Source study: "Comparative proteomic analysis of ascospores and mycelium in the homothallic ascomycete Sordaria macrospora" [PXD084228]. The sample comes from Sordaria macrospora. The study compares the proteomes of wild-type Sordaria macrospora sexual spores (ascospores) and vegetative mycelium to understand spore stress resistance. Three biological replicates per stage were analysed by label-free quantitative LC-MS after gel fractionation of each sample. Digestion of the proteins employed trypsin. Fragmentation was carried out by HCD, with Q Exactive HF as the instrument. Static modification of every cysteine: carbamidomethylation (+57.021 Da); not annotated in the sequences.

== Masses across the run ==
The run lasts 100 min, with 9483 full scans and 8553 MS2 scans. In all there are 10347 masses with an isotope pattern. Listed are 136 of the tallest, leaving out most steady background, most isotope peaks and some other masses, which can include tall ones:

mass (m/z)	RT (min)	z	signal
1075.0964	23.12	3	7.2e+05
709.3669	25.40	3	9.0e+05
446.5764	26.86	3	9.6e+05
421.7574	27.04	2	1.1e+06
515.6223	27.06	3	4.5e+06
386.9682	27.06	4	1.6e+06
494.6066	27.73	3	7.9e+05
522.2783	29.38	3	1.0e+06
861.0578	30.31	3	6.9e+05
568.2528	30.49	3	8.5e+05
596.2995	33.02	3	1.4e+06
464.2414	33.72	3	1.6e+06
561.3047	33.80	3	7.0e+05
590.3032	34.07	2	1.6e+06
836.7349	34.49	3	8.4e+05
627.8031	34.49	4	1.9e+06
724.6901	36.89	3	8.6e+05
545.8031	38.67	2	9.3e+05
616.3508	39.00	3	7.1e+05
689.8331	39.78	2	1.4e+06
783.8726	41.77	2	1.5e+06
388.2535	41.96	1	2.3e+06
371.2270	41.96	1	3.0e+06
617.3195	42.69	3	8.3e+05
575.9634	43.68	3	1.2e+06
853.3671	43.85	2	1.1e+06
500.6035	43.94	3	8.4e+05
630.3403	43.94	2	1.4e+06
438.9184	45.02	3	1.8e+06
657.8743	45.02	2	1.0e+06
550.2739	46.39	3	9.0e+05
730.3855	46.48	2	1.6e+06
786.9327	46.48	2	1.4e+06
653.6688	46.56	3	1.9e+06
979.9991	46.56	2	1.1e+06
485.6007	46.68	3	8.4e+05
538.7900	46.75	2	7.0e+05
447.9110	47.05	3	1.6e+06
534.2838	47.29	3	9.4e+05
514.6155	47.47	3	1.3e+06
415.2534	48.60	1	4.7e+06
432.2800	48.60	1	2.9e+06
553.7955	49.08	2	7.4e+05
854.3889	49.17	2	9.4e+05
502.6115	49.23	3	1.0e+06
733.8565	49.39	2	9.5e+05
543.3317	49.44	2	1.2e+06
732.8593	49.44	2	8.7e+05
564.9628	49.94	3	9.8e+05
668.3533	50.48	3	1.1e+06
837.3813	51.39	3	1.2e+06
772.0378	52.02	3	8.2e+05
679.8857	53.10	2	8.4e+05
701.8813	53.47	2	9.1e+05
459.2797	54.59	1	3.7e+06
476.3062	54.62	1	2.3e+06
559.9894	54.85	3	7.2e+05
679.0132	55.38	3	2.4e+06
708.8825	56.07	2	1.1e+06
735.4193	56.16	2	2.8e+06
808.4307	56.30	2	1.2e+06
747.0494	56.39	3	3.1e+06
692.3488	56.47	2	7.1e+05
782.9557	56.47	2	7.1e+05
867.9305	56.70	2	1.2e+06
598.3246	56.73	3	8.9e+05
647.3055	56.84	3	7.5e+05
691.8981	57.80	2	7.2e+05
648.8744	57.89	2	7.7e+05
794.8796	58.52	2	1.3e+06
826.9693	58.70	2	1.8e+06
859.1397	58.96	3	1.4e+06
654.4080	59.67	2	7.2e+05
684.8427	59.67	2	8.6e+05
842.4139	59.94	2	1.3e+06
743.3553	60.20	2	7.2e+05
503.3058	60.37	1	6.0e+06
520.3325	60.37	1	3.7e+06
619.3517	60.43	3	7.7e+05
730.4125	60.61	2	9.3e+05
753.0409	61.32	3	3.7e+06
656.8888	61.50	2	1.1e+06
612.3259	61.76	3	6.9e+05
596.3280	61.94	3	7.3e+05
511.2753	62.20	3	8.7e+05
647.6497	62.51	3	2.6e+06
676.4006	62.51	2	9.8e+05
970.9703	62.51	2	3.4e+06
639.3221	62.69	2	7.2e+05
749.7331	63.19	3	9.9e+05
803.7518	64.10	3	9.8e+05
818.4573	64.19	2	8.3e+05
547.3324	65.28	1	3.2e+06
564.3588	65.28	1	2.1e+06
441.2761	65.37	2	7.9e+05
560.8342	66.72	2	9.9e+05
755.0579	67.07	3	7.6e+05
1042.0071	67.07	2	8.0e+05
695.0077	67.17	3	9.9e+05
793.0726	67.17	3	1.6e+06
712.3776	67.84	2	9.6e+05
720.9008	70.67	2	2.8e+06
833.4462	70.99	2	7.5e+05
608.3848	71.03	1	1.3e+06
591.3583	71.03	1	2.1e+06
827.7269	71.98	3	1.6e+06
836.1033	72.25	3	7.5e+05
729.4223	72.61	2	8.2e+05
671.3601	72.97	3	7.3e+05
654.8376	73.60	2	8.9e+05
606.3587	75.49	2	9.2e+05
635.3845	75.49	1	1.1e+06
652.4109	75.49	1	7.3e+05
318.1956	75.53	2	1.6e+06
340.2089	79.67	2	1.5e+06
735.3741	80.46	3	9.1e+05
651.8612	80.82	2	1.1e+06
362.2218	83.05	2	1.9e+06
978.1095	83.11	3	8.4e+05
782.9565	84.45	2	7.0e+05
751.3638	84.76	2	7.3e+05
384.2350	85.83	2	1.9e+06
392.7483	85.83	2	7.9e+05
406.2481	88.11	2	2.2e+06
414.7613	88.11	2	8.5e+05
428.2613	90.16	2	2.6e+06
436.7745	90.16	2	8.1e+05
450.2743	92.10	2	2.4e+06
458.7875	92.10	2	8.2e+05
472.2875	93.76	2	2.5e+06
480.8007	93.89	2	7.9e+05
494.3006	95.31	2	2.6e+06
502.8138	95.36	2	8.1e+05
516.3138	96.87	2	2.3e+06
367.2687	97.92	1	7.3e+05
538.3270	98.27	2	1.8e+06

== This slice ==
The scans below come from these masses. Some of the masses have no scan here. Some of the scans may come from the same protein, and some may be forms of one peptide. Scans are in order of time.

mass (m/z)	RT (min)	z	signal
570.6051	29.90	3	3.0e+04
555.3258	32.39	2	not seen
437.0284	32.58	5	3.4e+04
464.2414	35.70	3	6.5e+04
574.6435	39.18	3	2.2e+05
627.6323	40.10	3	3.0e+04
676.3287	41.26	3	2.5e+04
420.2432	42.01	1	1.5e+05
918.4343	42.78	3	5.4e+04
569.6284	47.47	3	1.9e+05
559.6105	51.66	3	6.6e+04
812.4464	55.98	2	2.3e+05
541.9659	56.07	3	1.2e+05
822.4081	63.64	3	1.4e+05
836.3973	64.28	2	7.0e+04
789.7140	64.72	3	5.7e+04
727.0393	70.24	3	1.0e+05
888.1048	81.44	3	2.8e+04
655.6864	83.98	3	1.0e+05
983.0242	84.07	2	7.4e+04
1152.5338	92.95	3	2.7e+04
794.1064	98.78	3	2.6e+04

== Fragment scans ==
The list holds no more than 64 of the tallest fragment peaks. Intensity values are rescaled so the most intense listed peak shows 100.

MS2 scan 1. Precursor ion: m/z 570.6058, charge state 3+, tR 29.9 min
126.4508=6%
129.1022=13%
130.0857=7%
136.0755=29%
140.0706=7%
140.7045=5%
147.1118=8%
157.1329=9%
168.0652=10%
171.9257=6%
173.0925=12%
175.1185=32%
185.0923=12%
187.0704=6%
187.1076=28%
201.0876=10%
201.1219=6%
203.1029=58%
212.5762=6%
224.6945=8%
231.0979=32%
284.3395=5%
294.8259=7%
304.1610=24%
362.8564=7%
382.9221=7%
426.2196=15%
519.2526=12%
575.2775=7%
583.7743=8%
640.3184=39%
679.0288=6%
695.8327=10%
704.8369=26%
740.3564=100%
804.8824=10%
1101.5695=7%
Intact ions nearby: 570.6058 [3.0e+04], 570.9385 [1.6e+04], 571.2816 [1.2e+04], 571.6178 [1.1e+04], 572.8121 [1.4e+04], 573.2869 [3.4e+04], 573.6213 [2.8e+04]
Assigned peaks: 136.08: Imm-Y, 173.09: EA-CO internal, 175.12: y1, 187.07: AD internal, 201.09: EA internal, 203.10: a2, 231.10: b2, 304.16: y2, 426.22: y6^2+, 519.25: y8^2+, 583.77: y9^2+, 640.32: y10^2+, 695.83: y11-H2O^2+, 704.84: y11^2+, 740.36: y12^2+, 804.88: y13^2+
Peptide matches: {"TEAELEADRVYEER": 0.99}
Source protein: Uncharacterized protein (SMACR_06327, A0A8S9A173)

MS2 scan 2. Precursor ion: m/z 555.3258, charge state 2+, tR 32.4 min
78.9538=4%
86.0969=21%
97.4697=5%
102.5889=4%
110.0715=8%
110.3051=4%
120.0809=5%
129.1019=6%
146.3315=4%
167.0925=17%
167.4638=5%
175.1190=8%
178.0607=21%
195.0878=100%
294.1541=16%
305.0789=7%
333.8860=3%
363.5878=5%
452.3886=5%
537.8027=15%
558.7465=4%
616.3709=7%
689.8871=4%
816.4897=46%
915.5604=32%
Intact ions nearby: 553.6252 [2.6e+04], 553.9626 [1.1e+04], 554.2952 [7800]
Assigned peaks: 86.10: Imm-L/I, 110.07: Imm-H, 167.09: a2, 175.12: y1, 195.09: b2, 294.15: b3, 616.37: y5, 816.49: y7, 915.56: y8
Peptide matches: {"GHVSLNLTLR": 0.90}
Source protein: Isocitrate dehydrogenase [NAD] subunit 2, mitochondrial (SMACR_00855, A0A8S9A8N9)

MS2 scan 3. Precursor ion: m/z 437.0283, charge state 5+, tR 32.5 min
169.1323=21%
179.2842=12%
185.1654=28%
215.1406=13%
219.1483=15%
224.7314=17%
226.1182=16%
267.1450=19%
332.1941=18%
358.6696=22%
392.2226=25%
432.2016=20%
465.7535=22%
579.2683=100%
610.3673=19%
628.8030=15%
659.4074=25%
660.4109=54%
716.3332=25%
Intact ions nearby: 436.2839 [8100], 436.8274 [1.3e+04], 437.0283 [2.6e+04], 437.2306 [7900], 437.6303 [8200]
Assigned peaks: 358.67: y8^2+, 432.20: y9^2+, 579.27: y7, 628.80: y12^2+, 716.33: y8
Peptide matches: {"LGGEDKKPVFFVFHGGSGSSK as its M+1 isotope": 0.60}
Source protein: Fructose-bisphosphate aldolase (SMACR_08213, A0A8S8ZDL3), if the peptide is right

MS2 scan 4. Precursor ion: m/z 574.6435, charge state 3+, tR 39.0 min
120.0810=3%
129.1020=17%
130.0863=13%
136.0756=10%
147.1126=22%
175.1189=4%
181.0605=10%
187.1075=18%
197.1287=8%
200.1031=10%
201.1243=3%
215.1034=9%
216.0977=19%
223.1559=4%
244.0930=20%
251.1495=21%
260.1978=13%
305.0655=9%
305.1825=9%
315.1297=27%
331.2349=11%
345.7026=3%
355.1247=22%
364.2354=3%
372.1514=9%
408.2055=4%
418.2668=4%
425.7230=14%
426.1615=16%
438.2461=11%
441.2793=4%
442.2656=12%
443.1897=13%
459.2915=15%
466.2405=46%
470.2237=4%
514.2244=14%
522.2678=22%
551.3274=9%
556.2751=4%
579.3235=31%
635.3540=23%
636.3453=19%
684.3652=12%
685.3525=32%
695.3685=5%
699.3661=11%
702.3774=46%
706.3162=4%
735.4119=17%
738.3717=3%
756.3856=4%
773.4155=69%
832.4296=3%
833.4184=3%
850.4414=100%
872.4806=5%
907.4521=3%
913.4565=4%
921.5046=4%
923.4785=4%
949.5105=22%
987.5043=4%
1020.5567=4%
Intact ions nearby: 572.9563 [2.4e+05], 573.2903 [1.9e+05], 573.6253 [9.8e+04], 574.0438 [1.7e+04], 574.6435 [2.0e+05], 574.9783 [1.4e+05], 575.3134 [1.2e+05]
Assigned peaks: 129.10: y1-H2O, 130.09: y1-NH3, 147.11: y1, 187.11: VD-CO internal, 200.10: AQ internal, 215.10: VD internal, 216.10: b2, 223.16: LH-CO internal, 244.09: QD internal, 251.15: LH internal, 260.20: y2, 315.13: AQD internal, 331.23: y3, 364.24: LHI internal, 372.15: QDQ internal, 425.72: b8^2+, 438.25: a4, 441.28: y4-H2O, 442.27: y4-NH3, 443.19: AQDQ internal, 459.29: y4, 466.24: b4, 551.33: a5, 579.32: b5, 636.35: b6, 684.37: y6-H2O, 685.35: y6-NH3, 702.38: y6, 735.41: b7, 756.39: y7-NH3, 773.42: y7, 832.43: b8-H2O, 833.42: b8-NH3, 850.44: b8, 872.48: y8, 949.51: b9, 987.50: y9
Peptide matches: {"SQLHIGVDVAQDQAIK": 0.99}
Source protein: MSC1 protein (SMACR_07332, A0A8S8ZCX6)

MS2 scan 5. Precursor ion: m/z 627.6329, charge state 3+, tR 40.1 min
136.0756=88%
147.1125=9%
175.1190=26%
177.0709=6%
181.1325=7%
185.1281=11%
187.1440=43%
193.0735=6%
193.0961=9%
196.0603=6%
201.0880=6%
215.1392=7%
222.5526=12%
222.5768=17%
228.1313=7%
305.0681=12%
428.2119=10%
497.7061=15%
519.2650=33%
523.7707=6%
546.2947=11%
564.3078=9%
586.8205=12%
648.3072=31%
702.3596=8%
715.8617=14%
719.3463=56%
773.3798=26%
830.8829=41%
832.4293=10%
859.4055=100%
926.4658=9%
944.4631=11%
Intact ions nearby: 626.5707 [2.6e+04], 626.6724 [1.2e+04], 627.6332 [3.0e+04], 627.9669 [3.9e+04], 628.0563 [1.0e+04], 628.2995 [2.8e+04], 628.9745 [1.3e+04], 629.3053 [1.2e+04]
Assigned peaks: 136.08: Imm-Y, 175.12: y1, 193.10: a2, 546.29: y5, 586.82: y10^2+, 715.86: y12^2+, 773.38: y13^2+, 830.88: y14^2+, 859.41: y15^2+
Peptide matches: {"YGDDEELREVESNAVR": 0.90}
Source protein: Luciferase-like domain-containing protein (SMACR_08553, A0A8S9A1G6)

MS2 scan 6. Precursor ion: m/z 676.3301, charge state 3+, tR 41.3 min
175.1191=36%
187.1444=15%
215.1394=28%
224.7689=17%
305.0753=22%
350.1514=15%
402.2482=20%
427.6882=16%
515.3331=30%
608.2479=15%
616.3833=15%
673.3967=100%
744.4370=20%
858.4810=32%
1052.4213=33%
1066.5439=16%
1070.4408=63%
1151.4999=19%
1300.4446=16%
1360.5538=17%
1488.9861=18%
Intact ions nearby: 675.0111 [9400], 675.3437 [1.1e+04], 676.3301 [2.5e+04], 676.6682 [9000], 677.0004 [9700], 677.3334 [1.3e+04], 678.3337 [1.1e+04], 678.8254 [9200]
Assigned peaks: 175.12: y1, 215.14: a2, 402.25: y3, 515.33: y4, 616.38: y5, 673.40: y6, 744.44: y7, 858.48: y8, 1052.42: b9-H2O, 1070.44: b9, 1151.50: b10-H2O
Peptide matches: {"EIGPHDYEEVNAGTIVQR": 0.90}
Source protein: ethanolamine-phosphate cytidylyltransferase (SMACR_05597, A0A8S8ZIR5)

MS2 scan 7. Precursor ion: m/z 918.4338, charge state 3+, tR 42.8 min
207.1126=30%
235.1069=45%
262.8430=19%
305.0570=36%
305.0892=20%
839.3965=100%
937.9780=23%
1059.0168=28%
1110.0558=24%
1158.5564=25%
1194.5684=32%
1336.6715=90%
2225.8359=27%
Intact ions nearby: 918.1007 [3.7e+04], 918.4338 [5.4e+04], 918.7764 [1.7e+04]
Assigned peaks: 207.11: a2, 235.11: b2, 839.40: y9, 1059.02: y21^2+, 1194.57: y12
Peptide matches: {"YAANDTGNATISEHLQNIGGTGGTYAR as its M+1 isotope": 0.50, "YAAN[+0.9840]DTGNATISEHLQNIGGTGGTYAR": 0.10}
Source protein: Uncharacterized protein (SMACR_09159, A0A8S9A0W4), if the peptide is right

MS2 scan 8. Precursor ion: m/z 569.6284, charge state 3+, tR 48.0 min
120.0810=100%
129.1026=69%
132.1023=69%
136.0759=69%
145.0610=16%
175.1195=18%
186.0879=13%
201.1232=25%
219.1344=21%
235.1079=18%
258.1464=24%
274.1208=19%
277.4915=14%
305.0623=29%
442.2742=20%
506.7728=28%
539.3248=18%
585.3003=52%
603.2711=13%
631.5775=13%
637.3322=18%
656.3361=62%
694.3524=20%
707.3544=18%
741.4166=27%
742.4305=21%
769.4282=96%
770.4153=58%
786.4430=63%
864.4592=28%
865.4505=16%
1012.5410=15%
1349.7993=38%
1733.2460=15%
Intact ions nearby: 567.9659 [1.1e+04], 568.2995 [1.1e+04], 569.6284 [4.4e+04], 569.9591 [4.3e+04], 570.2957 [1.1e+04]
Assigned peaks: 120.08: Imm-F, 132.10: y1, 145.06: SG internal, 186.09: NA internal, 201.12: y2-H2O, 219.13: y2, 258.15: y3-H2O, 506.77: b9^2+, 585.30: b5, 637.33: b11^2+, 656.34: b6, 707.35: b13-H2O^2+, 769.43: b7, 1012.54: b9
Peptide matches: {"ARVEEALKDFNASGSL": 0.90}
Source protein: Fructose-bisphosphate aldolase (SMACR_08213, A0A8S8ZDL3)

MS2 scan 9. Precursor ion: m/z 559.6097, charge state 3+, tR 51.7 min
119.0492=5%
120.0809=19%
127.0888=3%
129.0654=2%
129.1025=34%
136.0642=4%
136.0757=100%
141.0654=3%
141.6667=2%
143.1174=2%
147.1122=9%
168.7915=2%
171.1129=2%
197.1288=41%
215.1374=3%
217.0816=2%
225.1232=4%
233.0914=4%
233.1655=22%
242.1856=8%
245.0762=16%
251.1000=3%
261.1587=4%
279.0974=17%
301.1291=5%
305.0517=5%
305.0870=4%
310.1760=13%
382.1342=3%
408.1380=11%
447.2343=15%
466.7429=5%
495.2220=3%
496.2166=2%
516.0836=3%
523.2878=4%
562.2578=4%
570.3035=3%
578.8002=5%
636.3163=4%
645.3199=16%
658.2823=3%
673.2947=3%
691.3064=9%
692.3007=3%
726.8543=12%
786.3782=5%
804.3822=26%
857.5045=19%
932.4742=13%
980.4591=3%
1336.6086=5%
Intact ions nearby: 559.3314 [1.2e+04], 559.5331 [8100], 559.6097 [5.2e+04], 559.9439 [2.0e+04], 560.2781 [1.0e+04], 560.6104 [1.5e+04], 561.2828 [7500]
Assigned peaks: 129.10: y1-H2O, 136.08: Imm-Y, 147.11: y1, 197.13: a2, 217.08: DE-CO internal, 225.12: b2, 242.19: LK internal, 245.08: DE internal, 251.10: YD-CO internal, 279.10: YD internal, 301.13: HY internal, 310.18: y2, 382.13: EDH internal, 408.14: YDE internal, 447.23: y3, 466.74: y7^2+, 495.22: LEDH internal, 523.29: y8^2+, 562.26: y4, 578.80: y9-H2O^2+, 636.32: y10-H2O^2+, 645.32: y10^2+, 673.29: y5-H2O, 691.31: y5, 726.85: y11^2+, 786.38: y6-H2O, 804.38: y6, 932.47: y7
Peptide matches: {"[-17.0265]-QLYDELKLEDHYK": 0.99}
Source protein: Farnesyl diphosphate synthase (SMACR_03244, A0A8S9A2J7)

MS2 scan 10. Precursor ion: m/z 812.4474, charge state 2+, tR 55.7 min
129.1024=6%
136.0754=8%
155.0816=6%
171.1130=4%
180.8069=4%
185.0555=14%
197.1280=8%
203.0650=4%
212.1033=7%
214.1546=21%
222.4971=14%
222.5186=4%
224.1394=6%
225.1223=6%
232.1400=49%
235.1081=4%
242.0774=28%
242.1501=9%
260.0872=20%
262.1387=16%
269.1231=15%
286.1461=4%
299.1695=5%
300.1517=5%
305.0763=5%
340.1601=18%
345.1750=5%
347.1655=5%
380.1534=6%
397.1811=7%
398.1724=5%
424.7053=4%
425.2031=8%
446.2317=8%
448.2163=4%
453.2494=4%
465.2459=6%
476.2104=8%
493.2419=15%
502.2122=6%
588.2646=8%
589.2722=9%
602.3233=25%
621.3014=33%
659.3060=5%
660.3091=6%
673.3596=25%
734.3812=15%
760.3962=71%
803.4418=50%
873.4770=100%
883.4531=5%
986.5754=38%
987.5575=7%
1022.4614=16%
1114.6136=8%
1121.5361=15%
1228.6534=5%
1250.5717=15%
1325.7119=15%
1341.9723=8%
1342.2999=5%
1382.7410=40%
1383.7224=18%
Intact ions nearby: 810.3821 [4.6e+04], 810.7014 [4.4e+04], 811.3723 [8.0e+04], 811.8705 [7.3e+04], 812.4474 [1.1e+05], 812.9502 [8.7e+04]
Assigned peaks: 155.08: GP internal, 171.11: LG internal, 212.10: PN internal, 214.15: a2, 224.14: b2-H2O, 225.12: b2-NH3, 232.14: y2, 242.15: b2, 269.12: GPN internal, 299.17: b3, 340.16: PNQ internal, 347.17: y3, 397.18: GPNQ internal, 446.23: y4, 493.24: b5-NH3, 602.32: y6, 621.30: b6-NH3, 673.36: y7, 734.38: b7-NH3, 760.40: y8, 803.44: p-H2O^2+, 873.48: y9, 986.58: y10, 1114.61: y11, 1228.65: y12, 1325.71: y13, 1382.74: y14
Peptide matches: {"QLGPNQILSAGVVDGR": 0.99}
Source protein: 5-methyltetrahydropteroyltriglutamate--homocysteine S-methyltransferase (SMACR_05345, A0A8S8ZWH3)
Looks chimeric with: DSGLEVAQYAYYDK (2+, m/z 811.37): 203.07: b2, 260.09: b3, 262.14: y2, 425.20: y3, 502.21: b5, 588.26: y4

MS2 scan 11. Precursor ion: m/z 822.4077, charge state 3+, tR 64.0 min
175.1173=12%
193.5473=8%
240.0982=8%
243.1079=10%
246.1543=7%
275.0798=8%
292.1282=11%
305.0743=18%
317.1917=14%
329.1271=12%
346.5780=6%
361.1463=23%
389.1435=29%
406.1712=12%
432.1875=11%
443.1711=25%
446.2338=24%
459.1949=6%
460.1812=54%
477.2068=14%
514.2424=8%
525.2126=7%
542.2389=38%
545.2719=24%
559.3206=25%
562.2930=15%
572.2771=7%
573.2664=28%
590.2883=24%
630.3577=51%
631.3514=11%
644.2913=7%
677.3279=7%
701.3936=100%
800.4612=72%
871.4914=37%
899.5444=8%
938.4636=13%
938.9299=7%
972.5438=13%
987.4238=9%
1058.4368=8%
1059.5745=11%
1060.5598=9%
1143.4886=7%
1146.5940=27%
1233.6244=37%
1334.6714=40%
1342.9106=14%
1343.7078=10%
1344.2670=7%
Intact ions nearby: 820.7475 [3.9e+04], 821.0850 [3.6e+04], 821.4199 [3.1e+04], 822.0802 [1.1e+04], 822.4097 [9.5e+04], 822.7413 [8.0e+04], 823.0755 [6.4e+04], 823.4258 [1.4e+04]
Assigned peaks: 175.12: y1, 243.11: b3, 246.15: y2, 275.08: CN internal, 292.13: GYA internal, 317.19: y3, 329.13: PAC internal, 389.14: b4-NH3, 406.17: b4, 443.17: PACN internal, 446.23: y4, 459.19: b5-H2O, 460.18: b5-NH3, 477.21: b5, 542.24: PACNV internal, 559.32: y5, 562.29: a6, 572.28: b6-H2O, 573.27: b6-NH3, 590.29: b6, 630.36: y6, 701.39: y7, 800.46: y8, 871.49: y9, 938.46: y19^2+, 972.54: y10, 1059.57: y11, 1146.59: y12, 1233.62: y13, 1334.67: y14
Peptide matches: {"ANGYAIPACNVTSSSTAVAALEAAR": 0.99}
Source protein: Fructose-bisphosphate aldolase (SMACR_08213, A0A8S8ZDL3)

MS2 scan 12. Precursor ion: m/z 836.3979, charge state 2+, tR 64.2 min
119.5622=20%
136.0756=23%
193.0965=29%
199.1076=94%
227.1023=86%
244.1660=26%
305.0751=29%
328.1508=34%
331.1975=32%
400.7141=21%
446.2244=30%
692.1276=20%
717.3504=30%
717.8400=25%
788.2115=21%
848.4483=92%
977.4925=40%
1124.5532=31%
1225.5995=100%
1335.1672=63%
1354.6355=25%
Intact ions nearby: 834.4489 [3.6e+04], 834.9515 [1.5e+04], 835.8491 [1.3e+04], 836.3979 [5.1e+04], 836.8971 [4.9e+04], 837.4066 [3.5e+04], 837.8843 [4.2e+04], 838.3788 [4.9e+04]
Assigned peaks: 136.08: Imm-Y, 193.10: a2, 199.11: PE-CO internal, 227.10: PE internal, 244.17: y2, 328.15: PET internal, 331.20: y3, 446.22: y4, 717.35: y13-H2O^2+, 717.84: y13-NH3^2+, 848.45: y8, 977.49: y9, 1124.55: y10, 1225.60: y11, 1354.64: y12
Peptide matches: {"GYPETFEGFVVDSPK": 0.99}
Source protein: alcohol dehydrogenase (NADP(+)) (SMACR_03462, A0A8S8ZXN4)

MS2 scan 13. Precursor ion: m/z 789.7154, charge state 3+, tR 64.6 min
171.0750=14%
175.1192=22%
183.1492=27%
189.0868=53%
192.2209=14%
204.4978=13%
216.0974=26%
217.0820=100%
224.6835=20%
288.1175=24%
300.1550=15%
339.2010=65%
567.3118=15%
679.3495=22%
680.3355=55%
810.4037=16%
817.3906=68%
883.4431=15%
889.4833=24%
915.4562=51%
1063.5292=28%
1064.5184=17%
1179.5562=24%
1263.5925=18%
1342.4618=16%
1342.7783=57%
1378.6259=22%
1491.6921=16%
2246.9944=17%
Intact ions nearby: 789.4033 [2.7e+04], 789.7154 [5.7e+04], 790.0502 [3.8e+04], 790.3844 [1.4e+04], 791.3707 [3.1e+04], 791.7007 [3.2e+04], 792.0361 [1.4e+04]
Assigned peaks: 175.12: y1, 189.09: a2, 217.08: b2, 288.12: b3, 300.16: LDA internal, 339.20: PIQ internal, 567.31: PIQLD internal, 680.34: y6, 810.40: y14^2+, 817.39: y7, 915.46: y16^2+, 1063.53: y9, 1263.59: y11, 1378.63: y12
Peptide matches: {"SEASYPIQLDAEFVHGADYVR": 0.99}
Source protein: Uncharacterized protein (SMACR_04591, A0A8S9A4V3)

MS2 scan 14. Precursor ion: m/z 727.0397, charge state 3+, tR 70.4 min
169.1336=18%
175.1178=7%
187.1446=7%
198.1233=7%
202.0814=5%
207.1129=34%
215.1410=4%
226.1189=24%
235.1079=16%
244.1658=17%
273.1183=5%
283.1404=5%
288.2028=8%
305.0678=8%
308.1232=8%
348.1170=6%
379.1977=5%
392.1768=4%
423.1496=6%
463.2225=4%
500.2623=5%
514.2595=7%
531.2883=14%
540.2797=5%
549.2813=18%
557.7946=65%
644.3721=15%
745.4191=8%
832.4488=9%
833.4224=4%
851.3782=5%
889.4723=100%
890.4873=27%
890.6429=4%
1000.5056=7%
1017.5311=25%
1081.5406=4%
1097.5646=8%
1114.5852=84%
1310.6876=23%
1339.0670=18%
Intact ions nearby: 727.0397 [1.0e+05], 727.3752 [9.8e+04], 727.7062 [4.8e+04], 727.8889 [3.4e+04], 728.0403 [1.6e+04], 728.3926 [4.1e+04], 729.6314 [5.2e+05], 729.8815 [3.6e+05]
Assigned peaks: 175.12: y1, 187.14: TL-CO internal, 198.12: PQ-CO internal, 207.11: a2, 215.14: TL internal, 226.12: PQ internal, 235.11: b2, 273.12: QGS internal, 283.14: PQG internal, 288.20: y2, 308.12: SYG internal, 423.15: DSYG internal, 463.22: b4, 500.26: y9-H2O^2+, 514.26: y4-NH3, 531.29: y4, 549.28: y10-NH3^2+, 557.79: y10^2+, 644.37: y5, 745.42: y6, 832.45: y7, 889.47: y8, 1000.51: y9-NH3, 1017.53: y9, 1097.56: y10-NH3, 1114.59: y10
Peptide matches: {"AYLDSYGVPVPQGSTLNELR": 0.99}
Source protein: MSC1 protein (SMACR_07332, A0A8S8ZCX6)

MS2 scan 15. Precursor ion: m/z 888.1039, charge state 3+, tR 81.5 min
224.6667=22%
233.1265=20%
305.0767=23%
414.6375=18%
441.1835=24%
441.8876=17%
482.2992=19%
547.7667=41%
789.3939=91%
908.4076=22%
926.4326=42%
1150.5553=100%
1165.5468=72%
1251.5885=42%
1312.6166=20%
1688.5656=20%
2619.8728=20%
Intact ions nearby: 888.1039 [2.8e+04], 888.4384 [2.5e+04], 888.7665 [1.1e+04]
Assigned peaks: nothing assigned
Peptide matches: no peptide assigned

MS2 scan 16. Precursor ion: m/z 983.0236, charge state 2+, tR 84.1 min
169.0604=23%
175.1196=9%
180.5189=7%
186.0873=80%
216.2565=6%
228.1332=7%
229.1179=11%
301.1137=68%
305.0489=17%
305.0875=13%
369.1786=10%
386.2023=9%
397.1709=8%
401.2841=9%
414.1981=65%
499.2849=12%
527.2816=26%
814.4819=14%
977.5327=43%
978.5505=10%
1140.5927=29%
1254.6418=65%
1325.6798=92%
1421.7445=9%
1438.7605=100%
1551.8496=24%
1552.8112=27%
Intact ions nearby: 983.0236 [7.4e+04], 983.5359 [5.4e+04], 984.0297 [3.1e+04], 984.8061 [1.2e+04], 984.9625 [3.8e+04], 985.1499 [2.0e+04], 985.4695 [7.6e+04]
Assigned peaks: 169.06: b2-NH3, 175.12: y1, 186.09: b2, 229.12: DL internal, 301.11: b3, 386.20: a4, 397.17: b4-NH3, 401.28: y3, 414.20: b4, 499.28: a5, 527.28: b5, 814.48: y7, 977.53: y8, 1140.59: y9, 1254.64: y10, 1325.68: y11, 1421.74: y12-NH3, 1438.76: y12, 1551.85: y13
Peptide matches: {"NADLILANYYANEVLLR": 0.99}
Source protein: Curved DNA-binding protein (SMACR_01860, A0A8S8ZYR5)

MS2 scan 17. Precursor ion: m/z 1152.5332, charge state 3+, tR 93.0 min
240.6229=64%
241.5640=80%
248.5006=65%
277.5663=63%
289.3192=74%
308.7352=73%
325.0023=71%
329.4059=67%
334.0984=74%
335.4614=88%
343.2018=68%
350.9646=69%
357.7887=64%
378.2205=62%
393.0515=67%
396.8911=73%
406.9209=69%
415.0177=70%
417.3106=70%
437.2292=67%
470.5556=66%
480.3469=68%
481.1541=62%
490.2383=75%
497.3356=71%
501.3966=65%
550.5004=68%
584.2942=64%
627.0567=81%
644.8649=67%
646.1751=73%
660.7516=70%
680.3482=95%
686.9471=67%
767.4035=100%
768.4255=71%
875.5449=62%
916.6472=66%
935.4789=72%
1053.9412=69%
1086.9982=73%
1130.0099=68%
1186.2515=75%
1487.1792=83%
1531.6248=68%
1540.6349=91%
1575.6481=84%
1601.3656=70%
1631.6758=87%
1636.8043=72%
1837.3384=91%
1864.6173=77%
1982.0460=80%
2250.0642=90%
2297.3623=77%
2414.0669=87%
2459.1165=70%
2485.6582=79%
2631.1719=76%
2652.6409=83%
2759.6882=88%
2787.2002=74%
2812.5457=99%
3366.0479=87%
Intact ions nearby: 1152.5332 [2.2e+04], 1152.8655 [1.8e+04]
Assigned peaks: nothing assigned
Peptide matches: unidentified

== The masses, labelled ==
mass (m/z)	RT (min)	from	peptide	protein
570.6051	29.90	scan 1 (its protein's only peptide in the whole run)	TEAELEADRVYEER	Uncharacterized protein (A0A8S9A173) (rests on one peptide)
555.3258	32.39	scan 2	GHVSLNLTLR	Isocitrate dehydrogenase [NAD] subunit 2, mitochondrial (A0A8S9A8N9)
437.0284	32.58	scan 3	LGGEDKKPVFFVFHGGSGSSK as its M+1 isotope (uncertain)	Fructose-bisphosphate aldolase (A0A8S8ZDL3), if the peptide is right
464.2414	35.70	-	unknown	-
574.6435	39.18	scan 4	SQLHIGVDVAQDQAIK	MSC1 protein (A0A8S8ZCX6)
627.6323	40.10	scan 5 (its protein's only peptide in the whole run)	YGDDEELREVESNAVR	Luciferase-like domain-containing protein (A0A8S9A1G6) (rests on one peptide)
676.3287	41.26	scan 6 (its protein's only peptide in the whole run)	EIGPHDYEEVNAGTIVQR	ethanolamine-phosphate cytidylyltransferase (A0A8S8ZIR5) (rests on one peptide)
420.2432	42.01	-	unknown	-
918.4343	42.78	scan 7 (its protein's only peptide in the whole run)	YAANDTGNATISEHLQNIGGTGGTYAR as its M+1 isotope (only a guess)	Uncharacterized protein (A0A8S9A0W4), if the peptide is right (rests on one peptide)
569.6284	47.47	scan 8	ARVEEALKDFNASGSL	Fructose-bisphosphate aldolase (A0A8S8ZDL3)
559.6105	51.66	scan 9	[-17.0265]-QLYDELKLEDHYK	Farnesyl diphosphate synthase (A0A8S9A2J7)
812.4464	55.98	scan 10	QLGPNQILSAGVVDGR	5-methyltetrahydropteroyltriglutamate--homocysteine S-methyltransferase (A0A8S8ZWH3)
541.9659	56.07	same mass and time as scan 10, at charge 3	QLGPNQILSAGVVDGR	5-methyltetrahydropteroyltriglutamate--homocysteine S-methyltransferase (A0A8S8ZWH3)
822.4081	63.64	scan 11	ANGYAIPACNVTSSSTAVAALEAAR	Fructose-bisphosphate aldolase (A0A8S8ZDL3)
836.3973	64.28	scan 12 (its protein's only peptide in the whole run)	GYPETFEGFVVDSPK	alcohol dehydrogenase (NADP(+)) (A0A8S8ZXN4) (rests on one peptide)
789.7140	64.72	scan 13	SEASYPIQLDAEFVHGADYVR	Uncharacterized protein (A0A8S9A4V3)
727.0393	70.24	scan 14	AYLDSYGVPVPQGSTLNELR	MSC1 protein (A0A8S8ZCX6)
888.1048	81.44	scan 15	unknown	-
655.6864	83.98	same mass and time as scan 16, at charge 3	NADLILANYYANEVLLR	Curved DNA-binding protein (A0A8S8ZYR5)
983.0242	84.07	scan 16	NADLILANYYANEVLLR	Curved DNA-binding protein (A0A8S8ZYR5)
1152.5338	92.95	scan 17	unknown	-
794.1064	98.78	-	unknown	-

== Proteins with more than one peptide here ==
- Scans 4 and 14: 2 peptides of MSC1 protein (SMACR_07332, A0A8S8ZCX6). These scans cover residues 462-481 and 519-534 of its 561 residues.
- Scans 8 and 11: 2 peptides of Fructose-bisphosphate aldolase (SMACR_08213, A0A8S8ZDL3). These scans cover residues 28-52 and 347-362 of its 362 residues. Scan 3 may belong here too.